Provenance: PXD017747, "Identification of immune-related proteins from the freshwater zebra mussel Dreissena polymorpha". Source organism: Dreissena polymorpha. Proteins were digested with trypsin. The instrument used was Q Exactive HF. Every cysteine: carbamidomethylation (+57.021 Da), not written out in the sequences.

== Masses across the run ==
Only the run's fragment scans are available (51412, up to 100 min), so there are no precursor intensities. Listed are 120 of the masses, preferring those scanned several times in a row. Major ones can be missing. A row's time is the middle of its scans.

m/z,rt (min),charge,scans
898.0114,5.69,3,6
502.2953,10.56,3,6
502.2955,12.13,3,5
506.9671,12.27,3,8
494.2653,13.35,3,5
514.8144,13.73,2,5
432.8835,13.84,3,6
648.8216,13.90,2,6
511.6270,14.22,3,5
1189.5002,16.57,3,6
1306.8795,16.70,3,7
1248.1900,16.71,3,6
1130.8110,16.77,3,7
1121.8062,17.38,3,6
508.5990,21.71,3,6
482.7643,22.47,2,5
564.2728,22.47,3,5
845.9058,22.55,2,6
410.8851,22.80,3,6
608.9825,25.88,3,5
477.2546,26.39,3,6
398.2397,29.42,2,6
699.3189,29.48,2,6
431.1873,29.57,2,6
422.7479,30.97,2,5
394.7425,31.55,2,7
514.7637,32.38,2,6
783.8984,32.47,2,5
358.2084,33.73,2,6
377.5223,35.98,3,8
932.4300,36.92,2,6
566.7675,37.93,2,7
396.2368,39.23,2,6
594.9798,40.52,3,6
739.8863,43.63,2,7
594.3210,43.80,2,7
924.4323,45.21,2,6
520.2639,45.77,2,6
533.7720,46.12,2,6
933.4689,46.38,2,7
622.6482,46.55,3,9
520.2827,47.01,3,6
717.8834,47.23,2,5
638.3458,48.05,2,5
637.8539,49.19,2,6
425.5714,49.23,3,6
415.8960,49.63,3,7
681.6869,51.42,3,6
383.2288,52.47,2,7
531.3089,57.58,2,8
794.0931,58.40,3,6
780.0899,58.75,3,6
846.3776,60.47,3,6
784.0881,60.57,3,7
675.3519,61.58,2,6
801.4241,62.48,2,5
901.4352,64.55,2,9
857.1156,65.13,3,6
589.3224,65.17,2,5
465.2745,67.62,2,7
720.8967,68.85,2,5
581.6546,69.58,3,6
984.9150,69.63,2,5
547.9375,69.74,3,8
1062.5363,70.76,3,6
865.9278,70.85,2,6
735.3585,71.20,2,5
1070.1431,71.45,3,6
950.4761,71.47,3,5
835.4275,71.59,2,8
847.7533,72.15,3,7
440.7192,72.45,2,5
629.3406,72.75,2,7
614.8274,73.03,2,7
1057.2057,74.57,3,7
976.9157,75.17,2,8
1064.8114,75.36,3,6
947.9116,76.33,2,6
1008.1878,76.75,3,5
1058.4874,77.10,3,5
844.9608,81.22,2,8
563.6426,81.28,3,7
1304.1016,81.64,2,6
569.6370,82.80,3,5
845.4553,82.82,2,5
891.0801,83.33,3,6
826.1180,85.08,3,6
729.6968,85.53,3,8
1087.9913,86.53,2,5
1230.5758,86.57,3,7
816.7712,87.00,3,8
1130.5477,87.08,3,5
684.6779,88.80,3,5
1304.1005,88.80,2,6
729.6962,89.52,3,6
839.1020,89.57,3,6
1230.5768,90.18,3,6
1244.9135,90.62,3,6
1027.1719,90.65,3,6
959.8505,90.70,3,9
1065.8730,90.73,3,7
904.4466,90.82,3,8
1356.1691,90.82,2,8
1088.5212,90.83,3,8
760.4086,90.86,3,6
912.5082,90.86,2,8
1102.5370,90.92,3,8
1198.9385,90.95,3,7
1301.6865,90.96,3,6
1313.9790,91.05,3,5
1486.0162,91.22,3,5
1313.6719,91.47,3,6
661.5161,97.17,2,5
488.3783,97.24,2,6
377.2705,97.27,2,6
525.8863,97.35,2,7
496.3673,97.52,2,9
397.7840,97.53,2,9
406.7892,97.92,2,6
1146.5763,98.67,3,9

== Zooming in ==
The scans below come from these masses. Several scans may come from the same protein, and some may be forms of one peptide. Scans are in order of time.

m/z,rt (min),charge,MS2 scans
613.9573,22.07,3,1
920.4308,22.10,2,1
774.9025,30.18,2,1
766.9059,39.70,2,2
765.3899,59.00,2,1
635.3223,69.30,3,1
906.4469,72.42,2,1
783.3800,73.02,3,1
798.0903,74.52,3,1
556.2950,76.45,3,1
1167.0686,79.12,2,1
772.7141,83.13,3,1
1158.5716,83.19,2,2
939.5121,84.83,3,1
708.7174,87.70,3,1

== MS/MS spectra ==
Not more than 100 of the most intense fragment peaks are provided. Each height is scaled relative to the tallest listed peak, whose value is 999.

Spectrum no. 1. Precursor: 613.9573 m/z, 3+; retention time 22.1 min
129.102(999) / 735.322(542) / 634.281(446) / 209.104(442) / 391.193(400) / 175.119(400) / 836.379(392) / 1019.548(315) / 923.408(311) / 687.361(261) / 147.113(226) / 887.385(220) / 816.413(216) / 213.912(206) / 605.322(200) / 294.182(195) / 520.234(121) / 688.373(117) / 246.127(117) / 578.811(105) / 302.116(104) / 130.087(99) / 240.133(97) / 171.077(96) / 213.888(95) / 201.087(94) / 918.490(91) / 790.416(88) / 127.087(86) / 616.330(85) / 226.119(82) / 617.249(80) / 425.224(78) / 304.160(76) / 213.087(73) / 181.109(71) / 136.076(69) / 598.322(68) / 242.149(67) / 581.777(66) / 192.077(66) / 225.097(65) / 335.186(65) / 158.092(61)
Putative IDs:
1) KLDASTAETSTTNESER (almost certain)
Ion assignments:
y1: 175.119
y2: 304.160
y3: 391.193
y4: 520.234
y5: 634.281
y6: 735.322
y7: 836.379
y8: 923.408
b6: 616.330
b7: 687.361
b8: 816.413
y1-NH3: 158.092
y5-NH3: 617.249
b6-H2O: 598.322
b7-H2O++: 335.186
internal AE: 201.087

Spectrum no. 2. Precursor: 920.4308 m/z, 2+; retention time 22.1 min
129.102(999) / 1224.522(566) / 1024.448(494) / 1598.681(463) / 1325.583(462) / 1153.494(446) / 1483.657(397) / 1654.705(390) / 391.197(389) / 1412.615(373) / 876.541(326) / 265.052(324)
Putative IDs:
1) KLDASTAETSTTNESER (almost certain)
Ion assignments:
y3: 391.197
y9: 1024.448
y10: 1153.494
y11: 1224.522
y12: 1325.583
y13: 1412.615
y14: 1483.657
y15: 1598.681

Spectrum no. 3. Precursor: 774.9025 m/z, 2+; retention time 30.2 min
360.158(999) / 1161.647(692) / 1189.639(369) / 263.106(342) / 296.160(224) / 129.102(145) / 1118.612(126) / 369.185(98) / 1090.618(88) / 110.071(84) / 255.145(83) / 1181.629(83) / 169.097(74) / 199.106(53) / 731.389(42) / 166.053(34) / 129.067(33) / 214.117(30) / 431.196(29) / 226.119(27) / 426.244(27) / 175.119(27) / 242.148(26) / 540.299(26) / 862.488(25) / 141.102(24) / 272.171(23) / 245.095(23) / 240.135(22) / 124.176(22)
Putative IDs:
1) GLAPRPAAQQQAPPM[Oxidation] (highly likely)
Ion assignments:
y1: 166.053
y2: 263.106
y3: 360.158
y4: 431.196
b3: 242.148
b9: 862.488
b11: 1118.612
b12: 1189.639
y2-CH4SO: 199.106
y2-H2O: 245.095
y3-CH4SO: 296.160
a11: 1090.618
a12: 1161.647
internal AP-CO: 141.102
internal AP: 169.097
internal PAA: 240.135

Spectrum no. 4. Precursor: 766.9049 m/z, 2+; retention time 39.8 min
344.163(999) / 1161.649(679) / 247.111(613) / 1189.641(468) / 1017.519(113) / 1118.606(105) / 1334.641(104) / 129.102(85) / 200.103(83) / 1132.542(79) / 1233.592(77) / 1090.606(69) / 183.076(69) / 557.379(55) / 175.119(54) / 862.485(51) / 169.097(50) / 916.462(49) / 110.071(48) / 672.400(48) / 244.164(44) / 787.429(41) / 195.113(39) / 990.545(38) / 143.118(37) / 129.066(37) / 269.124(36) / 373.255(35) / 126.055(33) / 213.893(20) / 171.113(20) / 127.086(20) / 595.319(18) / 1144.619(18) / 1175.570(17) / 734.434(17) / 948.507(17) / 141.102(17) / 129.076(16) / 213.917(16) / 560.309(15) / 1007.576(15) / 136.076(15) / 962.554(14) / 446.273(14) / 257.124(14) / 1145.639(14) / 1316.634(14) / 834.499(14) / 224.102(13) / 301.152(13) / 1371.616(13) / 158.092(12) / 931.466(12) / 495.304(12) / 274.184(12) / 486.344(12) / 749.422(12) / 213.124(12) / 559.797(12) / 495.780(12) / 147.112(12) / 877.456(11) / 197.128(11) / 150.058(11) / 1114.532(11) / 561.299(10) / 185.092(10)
Against scan 3, the neutral mass is about 16.00 Da lighter. Recurring here: that scan's b9, b11 and b12. Shifted by that mass: scan 3's y1 to 150.058, y2 to 247.111, y3 to 344.163.
Putative IDs:
1) GLAPRPAAQQQAPPM (almost certain)
Ion assignments:
y1: 150.058
y2: 247.111
y3: 344.163
b2: 171.113
b5: 495.304
b8: 734.434
b9: 862.485
b10: 990.545
b10++: 495.780
b11: 1118.606
b12: 1189.641
b12++: 595.319
a2: 143.118
a9: 834.499
a10: 962.554
a11: 1090.606
a12: 1161.649
internal AP-CO: 141.102
internal AP: 169.097
internal PP: 195.113
internal AQ: 200.103
internal QQ: 257.124

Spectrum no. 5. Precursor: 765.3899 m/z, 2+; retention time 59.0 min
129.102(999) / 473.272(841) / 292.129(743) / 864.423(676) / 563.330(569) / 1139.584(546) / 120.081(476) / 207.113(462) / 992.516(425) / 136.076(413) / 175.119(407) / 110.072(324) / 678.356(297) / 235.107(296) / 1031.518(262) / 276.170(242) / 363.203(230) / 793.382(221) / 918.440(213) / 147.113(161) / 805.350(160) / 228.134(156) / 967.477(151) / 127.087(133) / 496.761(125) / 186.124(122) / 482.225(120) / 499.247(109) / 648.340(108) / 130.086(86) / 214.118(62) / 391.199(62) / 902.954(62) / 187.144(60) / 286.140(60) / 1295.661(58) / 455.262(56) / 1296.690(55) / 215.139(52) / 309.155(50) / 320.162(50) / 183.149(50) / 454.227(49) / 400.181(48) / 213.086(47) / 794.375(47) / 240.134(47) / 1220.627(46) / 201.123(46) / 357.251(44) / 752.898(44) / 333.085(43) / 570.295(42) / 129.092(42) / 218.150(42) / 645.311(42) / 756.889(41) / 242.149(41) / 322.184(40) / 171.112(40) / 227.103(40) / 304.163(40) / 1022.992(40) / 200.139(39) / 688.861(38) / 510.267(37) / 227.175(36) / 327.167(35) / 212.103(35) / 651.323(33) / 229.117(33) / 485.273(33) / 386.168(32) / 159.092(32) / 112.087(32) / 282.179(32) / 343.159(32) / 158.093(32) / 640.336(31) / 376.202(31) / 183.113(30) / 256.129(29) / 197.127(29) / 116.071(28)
Putative IDs:
1) AYGVFKADDGLAFR (almost certain)
Ion assignments:
y1: 175.119
y2: 322.184
y5: 563.330
y6: 678.356
y7: 793.382
y8: 864.423
y9: 992.516
y9++: 496.761
y10: 1139.584
y10++: 570.295
y12++: 648.340
b2: 235.107
b3: 292.129
b4: 391.199
y1-NH3: 158.093
y3-NH3: 376.202
a2: 207.113
a4: 363.203
internal GL: 171.112
internal KA: 200.139
internal GLA: 242.149
internal FK: 276.170
internal DGL: 286.140
internal GVF: 304.163
internal YGV: 320.162
R-NH3 immonium: 112.087
F immonium: 120.081
Y immonium: 136.076

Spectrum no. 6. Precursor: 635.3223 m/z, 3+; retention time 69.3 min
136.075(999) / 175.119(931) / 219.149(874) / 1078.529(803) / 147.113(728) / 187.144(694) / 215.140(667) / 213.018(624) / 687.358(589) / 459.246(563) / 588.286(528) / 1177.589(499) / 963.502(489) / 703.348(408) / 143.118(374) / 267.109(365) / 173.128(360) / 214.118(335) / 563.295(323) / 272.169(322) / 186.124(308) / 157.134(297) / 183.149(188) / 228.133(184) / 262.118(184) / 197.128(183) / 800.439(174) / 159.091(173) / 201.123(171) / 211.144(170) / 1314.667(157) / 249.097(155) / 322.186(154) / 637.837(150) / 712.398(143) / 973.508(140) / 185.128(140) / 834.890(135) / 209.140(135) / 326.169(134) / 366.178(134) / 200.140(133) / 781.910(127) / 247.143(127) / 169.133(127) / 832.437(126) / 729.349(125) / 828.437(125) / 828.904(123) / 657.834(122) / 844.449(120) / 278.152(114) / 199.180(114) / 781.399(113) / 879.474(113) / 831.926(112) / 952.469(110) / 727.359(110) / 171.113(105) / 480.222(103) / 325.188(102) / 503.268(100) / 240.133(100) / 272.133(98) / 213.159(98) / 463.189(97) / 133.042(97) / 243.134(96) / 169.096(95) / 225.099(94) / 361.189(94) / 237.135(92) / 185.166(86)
Putative IDs:
1) VFNVEHVDYLVEHFR picked at isotope +1 (almost certain)
Ion assignments:
y1: 175.119
y2: 322.186
y3: 459.246
y4: 588.286
y5: 687.358
y6: 800.439
y7: 963.502
y8: 1078.529
y9: 1177.589
y10: 1314.667
y10++: 657.834
y13++: 828.904
b2: 247.143
b3: 361.189
a2: 219.149
internal VEH: 366.178
internal NVEH: 480.222
Y immonium: 136.075

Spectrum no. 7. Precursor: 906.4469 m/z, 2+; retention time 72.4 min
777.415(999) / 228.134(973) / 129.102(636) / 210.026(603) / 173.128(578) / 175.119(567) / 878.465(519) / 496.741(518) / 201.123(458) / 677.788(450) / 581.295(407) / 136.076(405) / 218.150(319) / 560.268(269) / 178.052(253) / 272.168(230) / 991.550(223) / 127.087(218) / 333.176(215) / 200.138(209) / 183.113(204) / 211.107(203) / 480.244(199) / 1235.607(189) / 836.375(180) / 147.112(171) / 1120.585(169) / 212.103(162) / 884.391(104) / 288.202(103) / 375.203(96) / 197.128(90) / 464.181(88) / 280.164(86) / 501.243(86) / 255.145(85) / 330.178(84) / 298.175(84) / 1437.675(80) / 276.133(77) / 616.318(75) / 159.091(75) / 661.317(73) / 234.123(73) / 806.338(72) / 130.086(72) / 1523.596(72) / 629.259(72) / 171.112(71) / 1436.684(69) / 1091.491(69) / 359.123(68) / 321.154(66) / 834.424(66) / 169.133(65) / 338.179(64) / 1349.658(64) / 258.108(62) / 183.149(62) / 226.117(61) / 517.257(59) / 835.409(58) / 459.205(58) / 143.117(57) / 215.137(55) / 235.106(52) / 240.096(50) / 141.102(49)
Putative IDs:
1) LNFSNDEITPVTFDAK picked at isotope +1 (almost certain)
Ion assignments:
y1: 147.112
y2: 218.150
y3: 333.176
y4: 480.244
y5: 581.295
y7: 777.415
y8: 878.465
y9: 991.550
y10: 1120.585
y11: 1235.607
y12: 1349.658
y13: 1436.684
b2: 228.134
b3: 375.203
y1-H2O: 129.102
y1-NH3: 130.086
y2-NH3: 201.123
b2-NH3: 211.107
a2: 200.138
internal PV-CO: 169.133
internal PV: 197.128
internal IT: 215.137
internal FS: 235.106
internal TPV-H2O: 280.164
internal TPV: 298.175
internal DEIT: 459.205
internal FSND: 464.181
internal PVTFD: 560.268

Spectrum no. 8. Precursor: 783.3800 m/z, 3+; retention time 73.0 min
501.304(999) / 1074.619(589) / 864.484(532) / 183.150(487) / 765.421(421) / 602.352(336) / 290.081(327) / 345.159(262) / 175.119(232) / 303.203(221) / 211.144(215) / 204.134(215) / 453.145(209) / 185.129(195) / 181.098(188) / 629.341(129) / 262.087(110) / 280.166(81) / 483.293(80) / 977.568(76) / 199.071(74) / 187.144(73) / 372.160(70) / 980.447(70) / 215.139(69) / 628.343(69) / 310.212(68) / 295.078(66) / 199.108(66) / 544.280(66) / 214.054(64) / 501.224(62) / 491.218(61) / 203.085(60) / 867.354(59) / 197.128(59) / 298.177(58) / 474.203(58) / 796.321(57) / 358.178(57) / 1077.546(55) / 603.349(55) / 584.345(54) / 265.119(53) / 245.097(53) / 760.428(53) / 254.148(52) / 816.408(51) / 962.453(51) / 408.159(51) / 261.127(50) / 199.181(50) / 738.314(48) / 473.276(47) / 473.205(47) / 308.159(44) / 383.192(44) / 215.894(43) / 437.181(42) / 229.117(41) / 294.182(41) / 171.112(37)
Putative IDs:
1) ALCEYTELM[Oxidation]M[Oxidation]PIVYTPTVGK (almost certain)
Ion assignments:
y2: 204.134
y3: 303.203
y5: 501.304
y6: 602.352
y7: 765.421
y8: 864.484
y9: 977.568
y10: 1074.619
b2: 185.129
b3: 345.159
b4: 474.203
b6: 738.314
b7: 867.354
b8: 980.447
y5-H2O: 483.293
y6-H2O: 584.345
internal TP-CO: 171.112
internal TP-H2O: 181.098
internal PI-CO: 183.150
internal TP: 199.108
internal PI: 211.144
internal M[Oxidation]P: 245.097
internal LM[Oxidation]: 261.127
internal CE-CO: 262.087
internal YT: 265.119
internal PTV-H2O: 280.166
internal CE: 290.081
internal M[Oxidation]M[Oxidation]: 295.078
internal PTV: 298.177
internal PIV: 310.212
internal M[Oxidation]PI: 358.178
internal CEY: 453.145
internal PIVY: 473.276
internal TELM[Oxidation]: 491.218

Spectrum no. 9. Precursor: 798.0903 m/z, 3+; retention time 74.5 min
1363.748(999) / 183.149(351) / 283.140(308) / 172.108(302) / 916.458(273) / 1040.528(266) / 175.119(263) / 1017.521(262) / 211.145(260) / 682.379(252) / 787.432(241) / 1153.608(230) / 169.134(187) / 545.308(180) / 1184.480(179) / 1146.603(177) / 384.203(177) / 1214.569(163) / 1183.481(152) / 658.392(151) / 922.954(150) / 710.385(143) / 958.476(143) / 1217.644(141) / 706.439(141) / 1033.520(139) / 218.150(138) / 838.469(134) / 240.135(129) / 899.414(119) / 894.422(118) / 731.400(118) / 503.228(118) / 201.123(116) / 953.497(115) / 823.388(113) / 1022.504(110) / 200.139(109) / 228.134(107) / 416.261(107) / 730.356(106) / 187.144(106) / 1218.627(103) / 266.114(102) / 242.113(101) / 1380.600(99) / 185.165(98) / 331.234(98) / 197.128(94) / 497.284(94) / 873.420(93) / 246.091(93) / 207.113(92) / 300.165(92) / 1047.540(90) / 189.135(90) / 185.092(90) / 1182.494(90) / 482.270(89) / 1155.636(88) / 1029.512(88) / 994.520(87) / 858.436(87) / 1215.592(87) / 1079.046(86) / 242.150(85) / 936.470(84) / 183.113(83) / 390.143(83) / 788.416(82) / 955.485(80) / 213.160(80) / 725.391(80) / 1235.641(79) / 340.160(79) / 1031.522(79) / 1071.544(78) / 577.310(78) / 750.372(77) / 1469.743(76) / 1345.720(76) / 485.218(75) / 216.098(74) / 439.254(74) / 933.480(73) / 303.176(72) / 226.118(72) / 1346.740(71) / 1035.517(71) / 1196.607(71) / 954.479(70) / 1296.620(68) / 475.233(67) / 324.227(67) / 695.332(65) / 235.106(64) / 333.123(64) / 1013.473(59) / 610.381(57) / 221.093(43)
Putative IDs:
1) [Carbamyl]-KQGGLGSMNIPILSDKTYDIAK (more likely than not)
2) K[Carbamyl]QGGLGSMNIPILSDKTYDIAK (less likely)
Ion assignments, taking the likeliest candidate:
y2: 218.150
y3: 331.234
y7: 838.469
y8: 953.497
y9: 1040.528
y10: 1153.608
y10++: 577.310
y12: 1363.748
y12++: 682.379
b1: 172.108
b2: 300.165
b10: 1029.512
b19++: 1031.522
y2-H2O: 200.139
y2-NH3: 201.123
y8-NH3: 936.470
y14-NH3++: 787.432
b2-NH3: 283.140
b3-NH3: 340.160
b9-NH3: 899.414
internal GGL: 228.134
internal IPI: 324.227
internal SMN: 333.123
internal GSMN: 390.143

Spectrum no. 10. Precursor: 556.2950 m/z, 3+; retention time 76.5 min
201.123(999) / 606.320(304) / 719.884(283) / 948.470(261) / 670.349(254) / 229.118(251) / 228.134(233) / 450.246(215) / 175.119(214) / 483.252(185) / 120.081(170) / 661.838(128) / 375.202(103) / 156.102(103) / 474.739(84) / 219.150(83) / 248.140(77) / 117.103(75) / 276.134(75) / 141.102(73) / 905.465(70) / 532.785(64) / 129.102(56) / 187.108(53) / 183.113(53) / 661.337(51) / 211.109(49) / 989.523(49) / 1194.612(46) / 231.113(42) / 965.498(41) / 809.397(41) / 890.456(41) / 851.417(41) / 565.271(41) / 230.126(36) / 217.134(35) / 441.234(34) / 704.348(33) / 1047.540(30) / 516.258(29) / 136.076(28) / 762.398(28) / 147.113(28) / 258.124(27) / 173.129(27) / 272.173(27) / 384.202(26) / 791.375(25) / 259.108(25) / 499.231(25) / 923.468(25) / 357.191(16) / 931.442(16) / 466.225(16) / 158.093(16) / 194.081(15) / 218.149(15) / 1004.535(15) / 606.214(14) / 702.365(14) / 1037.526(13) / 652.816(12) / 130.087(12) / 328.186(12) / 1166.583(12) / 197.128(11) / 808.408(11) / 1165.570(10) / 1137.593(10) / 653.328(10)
Putative IDs:
1) DIVQFVPFRDFQR (almost certain)
Ion assignments:
y1: 175.119
y3: 450.246
y4: 565.271
y7: 965.498
y7++: 483.252
y8++: 532.785
y9++: 606.320
y10++: 670.349
y11++: 719.884
b2: 229.118
b3: 328.186
y1-NH3: 158.093
y5-NH3: 704.348
y6-NH3: 851.417
y7-NH3: 948.470
y7-NH3++: 474.739
y8-NH3: 1047.540
y9-NH3: 1194.612
y10-H2O++: 661.337
y10-NH3++: 661.838
b2-H2O: 211.109
a2: 201.123
internal VP: 197.128
internal VQ: 228.134
internal QF-CO: 248.140
internal QF: 276.134
internal VQF: 375.202
internal PFRD: 516.258
F immonium: 120.081

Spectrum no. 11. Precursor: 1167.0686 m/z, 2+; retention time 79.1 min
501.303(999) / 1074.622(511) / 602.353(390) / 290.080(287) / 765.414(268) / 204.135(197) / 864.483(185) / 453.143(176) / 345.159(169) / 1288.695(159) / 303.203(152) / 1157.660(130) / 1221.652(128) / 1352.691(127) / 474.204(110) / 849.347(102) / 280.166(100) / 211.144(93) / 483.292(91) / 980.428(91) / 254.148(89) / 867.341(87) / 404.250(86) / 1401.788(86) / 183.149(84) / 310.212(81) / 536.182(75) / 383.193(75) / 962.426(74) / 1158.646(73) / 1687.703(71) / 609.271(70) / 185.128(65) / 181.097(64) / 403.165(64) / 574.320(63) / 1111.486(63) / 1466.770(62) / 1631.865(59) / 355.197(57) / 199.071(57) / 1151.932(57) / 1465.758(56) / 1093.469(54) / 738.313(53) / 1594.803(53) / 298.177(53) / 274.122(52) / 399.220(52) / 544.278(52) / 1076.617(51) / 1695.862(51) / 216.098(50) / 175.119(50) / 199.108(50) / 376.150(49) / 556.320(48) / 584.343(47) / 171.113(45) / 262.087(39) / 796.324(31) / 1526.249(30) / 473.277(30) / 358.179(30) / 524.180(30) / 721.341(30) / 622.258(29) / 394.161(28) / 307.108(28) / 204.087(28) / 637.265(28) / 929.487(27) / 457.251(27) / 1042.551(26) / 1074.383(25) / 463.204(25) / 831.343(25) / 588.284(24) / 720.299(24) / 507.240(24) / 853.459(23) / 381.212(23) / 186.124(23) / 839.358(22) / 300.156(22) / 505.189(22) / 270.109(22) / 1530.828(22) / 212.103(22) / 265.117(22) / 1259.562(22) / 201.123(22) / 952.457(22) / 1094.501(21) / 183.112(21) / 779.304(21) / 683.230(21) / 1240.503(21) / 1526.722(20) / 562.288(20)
Putative IDs:
1) ALCEYTELMM[Oxidation]PIVYTPTVGK picked at isotope +1 (almost certain)
Ion assignments:
y2: 204.135
y3: 303.203
y4: 404.250
y5: 501.303
y6: 602.353
y7: 765.414
y8: 864.483
y10: 1074.622
y11: 1221.652
y12: 1352.691
y13: 1465.758
y14: 1594.803
y15: 1695.862
b2: 185.128
b3: 345.159
b4: 474.204
b5: 637.265
b6: 738.313
b8: 980.428
b9: 1111.486
y2-H2O: 186.124
y5-H2O: 483.292
y6-H2O: 584.343
y11-CH4SO: 1157.660
y12-CH4SO: 1288.695
y13-CH4SO: 1401.788
y14-CH4SO: 1530.828
y15-CH4SO: 1631.865
b6-H2O: 720.299
b7-H2O: 849.347
b8-H2O: 962.426
b9-H2O: 1093.469
b10-H2O: 1240.503
a5: 609.271
internal TP-CO: 171.113
internal TP-H2O: 181.097
internal TV-H2O: 183.112
internal PI-CO: 183.149
internal TP: 199.108
internal TV: 201.123
internal PI: 211.144
internal CE-CO: 262.087
internal YT: 265.117
internal LC: 274.122
internal PTV-H2O: 280.166
internal CE: 290.080
internal PTV: 298.177
internal TPT: 300.156
internal PIV: 310.212
internal PTVG: 355.197
internal M[Oxidation]PI: 358.179
internal EYT-H2O: 376.150
internal EYT: 394.161
internal LCE: 403.165
internal CEY: 453.143
internal M[Oxidation]PIV: 457.251
internal PIVY: 473.277
internal PIVYT: 574.320
y13 isotope: 1466.770

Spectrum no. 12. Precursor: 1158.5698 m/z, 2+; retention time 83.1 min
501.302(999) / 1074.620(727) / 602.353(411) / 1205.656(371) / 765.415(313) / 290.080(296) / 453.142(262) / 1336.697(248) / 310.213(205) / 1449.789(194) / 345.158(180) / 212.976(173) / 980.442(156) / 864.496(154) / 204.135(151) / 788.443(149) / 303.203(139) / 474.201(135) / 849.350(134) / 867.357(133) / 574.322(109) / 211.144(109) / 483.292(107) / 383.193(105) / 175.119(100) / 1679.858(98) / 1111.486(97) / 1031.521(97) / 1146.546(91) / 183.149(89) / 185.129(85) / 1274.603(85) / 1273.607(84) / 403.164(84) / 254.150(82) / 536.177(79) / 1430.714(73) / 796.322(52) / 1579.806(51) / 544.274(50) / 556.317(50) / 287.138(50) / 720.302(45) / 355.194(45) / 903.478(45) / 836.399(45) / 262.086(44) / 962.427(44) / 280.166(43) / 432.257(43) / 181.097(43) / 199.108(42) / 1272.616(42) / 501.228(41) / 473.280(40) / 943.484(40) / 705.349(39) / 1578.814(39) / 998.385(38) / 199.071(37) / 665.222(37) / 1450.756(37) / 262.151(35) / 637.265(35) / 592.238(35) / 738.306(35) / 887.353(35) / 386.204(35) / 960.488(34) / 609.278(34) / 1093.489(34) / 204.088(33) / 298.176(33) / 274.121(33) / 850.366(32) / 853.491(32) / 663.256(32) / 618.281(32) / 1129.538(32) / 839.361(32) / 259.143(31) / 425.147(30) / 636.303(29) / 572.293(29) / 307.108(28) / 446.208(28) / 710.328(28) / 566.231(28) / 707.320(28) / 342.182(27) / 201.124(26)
Relative to scan 8, the neutral mass is about 31.99 Da lighter. Recurring here: scan 8's b8, y2, y3, y5, y6, y7, y8 and y10.
Putative IDs:
1) ALCEYTELMMPIVYTPTVGK (almost certain)
Ion assignments:
y2: 204.135
y3: 303.203
y5: 501.302
y6: 602.353
y7: 765.415
y8: 864.496
y10: 1074.620
y11: 1205.656
y12: 1336.697
y13: 1449.789
y14: 1578.814
y15: 1679.858
b2: 185.129
b3: 345.158
b4: 474.201
b5: 637.265
b6: 738.306
b7: 867.357
b8: 980.442
b9: 1111.486
y5-H2O: 483.292
b6-H2O: 720.302
b7-H2O: 849.350
b8-H2O: 962.427
a4: 446.208
a7: 839.361
internal TP-H2O: 181.097
internal PI-CO: 183.149
internal TP: 199.108
internal TV: 201.124
internal PI: 211.144
internal CE-CO: 262.086
internal LC: 274.121
internal PTV-H2O: 280.166
internal CE: 290.080
internal PTV: 298.176
internal PIV: 310.213
internal MPI: 342.182
internal LCE: 403.164
internal CEY: 453.142
internal LCEY: 566.231
internal PIVYT: 574.322
y14 isotope: 1579.806

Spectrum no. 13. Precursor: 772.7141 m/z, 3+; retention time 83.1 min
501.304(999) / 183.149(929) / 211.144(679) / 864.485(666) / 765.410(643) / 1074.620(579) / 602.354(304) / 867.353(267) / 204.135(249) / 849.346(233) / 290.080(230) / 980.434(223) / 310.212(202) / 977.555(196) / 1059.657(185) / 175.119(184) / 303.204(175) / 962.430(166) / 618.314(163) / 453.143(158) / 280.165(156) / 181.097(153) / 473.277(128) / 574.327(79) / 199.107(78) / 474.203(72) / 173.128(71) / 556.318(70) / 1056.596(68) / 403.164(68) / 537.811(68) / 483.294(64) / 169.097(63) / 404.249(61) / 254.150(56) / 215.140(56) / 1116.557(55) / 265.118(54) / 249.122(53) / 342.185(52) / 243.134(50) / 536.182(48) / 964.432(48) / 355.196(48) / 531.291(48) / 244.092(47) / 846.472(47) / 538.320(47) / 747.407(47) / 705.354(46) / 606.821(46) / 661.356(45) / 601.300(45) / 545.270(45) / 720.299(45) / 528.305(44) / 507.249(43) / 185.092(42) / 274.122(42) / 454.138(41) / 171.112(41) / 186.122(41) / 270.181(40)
The same neutral mass as scan 12, at another charge and at about the same time. Recurring here: scan 12's b8, y2, y3, y5, y6, y7, y8 and y10.
Putative IDs:
1) ALCEYTELMMPIVYTPTVGK (almost certain)
Ion assignments:
y2: 204.135
y3: 303.204
y4: 404.249
y5: 501.304
y6: 602.354
y7: 765.410
y8: 864.485
y9: 977.555
y10: 1074.620
y10++: 537.811
b4: 474.203
b7: 867.353
b8: 980.434
y2-H2O: 186.122
y5-H2O: 483.294
y7-H2O: 747.407
y8-H2O: 846.472
y10-H2O: 1056.596
b6-H2O: 720.299
b7-H2O: 849.346
b8-H2O: 962.430
internal TP-CO: 171.112
internal TP-H2O: 181.097
internal PI-CO: 183.149
internal TP: 199.107
internal PI: 211.144
internal EL-CO: 215.140
internal EL: 243.134
internal YT: 265.118
internal LC: 274.122
internal CE: 290.080
internal PIV: 310.212
internal MPI: 342.185
internal PTVG: 355.196
internal LCE: 403.164
internal CEY: 453.143
internal PIVY: 473.277
internal PIVYT: 574.327

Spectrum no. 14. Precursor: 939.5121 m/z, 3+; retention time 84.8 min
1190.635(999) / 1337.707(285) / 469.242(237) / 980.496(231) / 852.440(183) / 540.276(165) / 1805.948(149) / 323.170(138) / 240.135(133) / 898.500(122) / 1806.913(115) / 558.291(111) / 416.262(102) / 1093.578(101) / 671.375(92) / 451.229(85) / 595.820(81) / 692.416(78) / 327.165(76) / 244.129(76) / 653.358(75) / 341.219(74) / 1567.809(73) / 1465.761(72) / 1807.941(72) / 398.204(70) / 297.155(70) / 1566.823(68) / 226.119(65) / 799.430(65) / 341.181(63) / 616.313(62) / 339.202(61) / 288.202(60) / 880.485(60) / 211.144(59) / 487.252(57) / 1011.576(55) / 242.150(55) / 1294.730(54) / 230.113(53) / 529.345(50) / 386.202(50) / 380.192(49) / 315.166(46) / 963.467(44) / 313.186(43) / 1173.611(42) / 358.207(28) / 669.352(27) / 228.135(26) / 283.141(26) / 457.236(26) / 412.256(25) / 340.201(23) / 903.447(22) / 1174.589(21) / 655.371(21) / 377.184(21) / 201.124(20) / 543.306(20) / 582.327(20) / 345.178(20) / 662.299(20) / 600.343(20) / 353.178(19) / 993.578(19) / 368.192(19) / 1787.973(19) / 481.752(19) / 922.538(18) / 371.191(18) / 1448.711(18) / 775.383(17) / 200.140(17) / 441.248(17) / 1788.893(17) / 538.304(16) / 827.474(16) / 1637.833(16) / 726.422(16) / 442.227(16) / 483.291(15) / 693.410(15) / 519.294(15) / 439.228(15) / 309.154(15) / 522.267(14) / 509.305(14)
Putative IDs:
1) TAATAAAIQVLPAATQFPIQCYIQLR (almost certain)
Ion assignments:
y2: 288.202
y3: 416.262
y4: 529.345
y5: 692.416
y6: 852.440
y7: 980.496
y8: 1093.578
y9: 1190.635
y9++: 595.820
y10: 1337.707
y10++: 669.352
y11: 1465.761
y12: 1566.823
y13: 1637.833
y15: 1805.948
b3: 244.129
b4: 345.178
b6: 487.252
b7: 558.291
b8: 671.375
b9: 799.430
b10: 898.500
b11: 1011.576
y7-NH3: 963.467
y9-NH3: 1173.611
y12-NH3++: 775.383
y15-NH3: 1788.893
b3-H2O: 226.119
b4-H2O: 327.165
b5-H2O: 398.204
b6-H2O: 469.242
b7-H2O: 540.276
b8-H2O: 653.358
b10-H2O: 880.485
b11-H2O: 993.578
internal QV-CO: 200.140
internal LP: 211.144
internal QV: 228.135
internal TQ: 230.113
internal PAA: 240.135
internal IQ: 242.150
internal AIQ: 313.186
internal AATA: 315.166
internal PIQ: 339.202
internal PAAT: 341.181
internal IQV: 341.219
internal TQF: 377.184
internal AIQV: 412.256
internal PAATQF: 616.313
internal PIQCY: 662.299

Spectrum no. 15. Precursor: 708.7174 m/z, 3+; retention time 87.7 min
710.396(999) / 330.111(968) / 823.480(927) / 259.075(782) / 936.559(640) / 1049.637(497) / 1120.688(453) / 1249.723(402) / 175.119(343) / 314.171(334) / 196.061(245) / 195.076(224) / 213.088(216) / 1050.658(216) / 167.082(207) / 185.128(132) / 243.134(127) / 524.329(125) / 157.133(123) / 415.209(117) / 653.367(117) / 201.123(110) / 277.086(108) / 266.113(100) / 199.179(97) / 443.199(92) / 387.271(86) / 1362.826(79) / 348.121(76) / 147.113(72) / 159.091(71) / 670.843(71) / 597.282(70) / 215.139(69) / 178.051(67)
Putative IDs:
1) EM[Oxidation]ALETALEALLIGEHLVR (almost certain)
Ion assignments:
y1: 175.119
y3: 387.271
y4: 524.329
y5: 653.367
y6: 710.396
y7: 823.480
y8: 936.559
y9: 1049.637
y10: 1120.688
y11: 1249.723
y12: 1362.826
b2: 277.086
b3: 348.121
b2-CH4SO: 213.088
b2-H2O: 259.075
b3-H2O: 330.111
b4-H2O: 443.199
internal AL-CO: 157.133
internal AL: 185.128
internal LE-CO: 215.139
internal LE: 243.134
internal ALE: 314.171

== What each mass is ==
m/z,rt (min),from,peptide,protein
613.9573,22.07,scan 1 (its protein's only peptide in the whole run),KLDASTAETSTTNESER,Uncharacterized protein (A0A9D4QR66) (rests on one peptide)
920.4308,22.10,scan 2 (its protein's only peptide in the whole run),KLDASTAETSTTNESER,Uncharacterized protein (A0A9D4QR66) (rests on one peptide)
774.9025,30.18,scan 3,GLAPRPAAQQQAPPM[Oxidation],VWFA domain-containing protein (A0A9D4E0M5)
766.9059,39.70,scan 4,GLAPRPAAQQQAPPM,VWFA domain-containing protein (A0A9D4E0M5)
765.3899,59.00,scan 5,AYGVFKADDGLAFR,Thioredoxin peroxidase (A0A9D4BHY5)
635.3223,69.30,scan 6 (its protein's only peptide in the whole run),VFNVEHVDYLVEHFR picked at isotope +1,Uncharacterized protein (A0A9D4QR66) (rests on one peptide)
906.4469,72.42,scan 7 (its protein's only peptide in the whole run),LNFSNDEITPVTFDAK picked at isotope +1,non-specific serine/threonine protein kinase (A0A9D4KVX2) (rests on one peptide)
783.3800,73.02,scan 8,ALCEYTELM[Oxidation]M[Oxidation]PIVYTPTVGK,Malic enzyme N-terminal domain-containing protein (A0A9D4CID9)
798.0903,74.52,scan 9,[Carbamyl]-KQGGLGSMNIPILSDKTYDIAK (site uncertain),Thioredoxin peroxidase (A0A9D4BHY5)
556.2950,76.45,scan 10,DIVQFVPFRDFQR,VWFA domain-containing protein (A0A9D4E0M5)
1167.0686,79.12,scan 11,ALCEYTELMM[Oxidation]PIVYTPTVGK picked at isotope +1,Malic enzyme N-terminal domain-containing protein (A0A9D4CID9)
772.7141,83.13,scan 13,ALCEYTELMMPIVYTPTVGK,Malic enzyme N-terminal domain-containing protein (A0A9D4CID9)
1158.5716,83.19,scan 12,ALCEYTELMMPIVYTPTVGK,Malic enzyme N-terminal domain-containing protein (A0A9D4CID9)
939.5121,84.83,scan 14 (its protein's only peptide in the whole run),TAATAAAIQVLPAATQFPIQCYIQLR,CUB domain-containing protein (A0A9D4FRR0) (rests on one peptide)
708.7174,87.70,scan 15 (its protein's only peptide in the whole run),EM[Oxidation]ALETALEALLIGEHLVR,Uncharacterized protein (A0A9D4N2K2) (rests on one peptide)

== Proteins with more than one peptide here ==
- Scans 1, 2 and 6: 2 peptides of Uncharacterized protein (DPMN_113837, A0A9D4QR66). These scans cover residues 224-240 and 605-619 of its 1027 residues.
- Scans 3, 4 and 10: 2 peptides of VWFA domain-containing protein (DPMN_171106, A0A9D4E0M5). These scans cover residues 200-212 and 238-252 of its 252 residues.
- Scans 5 and 9: 2 peptides of Thioredoxin peroxidase (DPMN_083120, A0A9D4BHY5). These scans cover residues 92-127 of its 198 residues.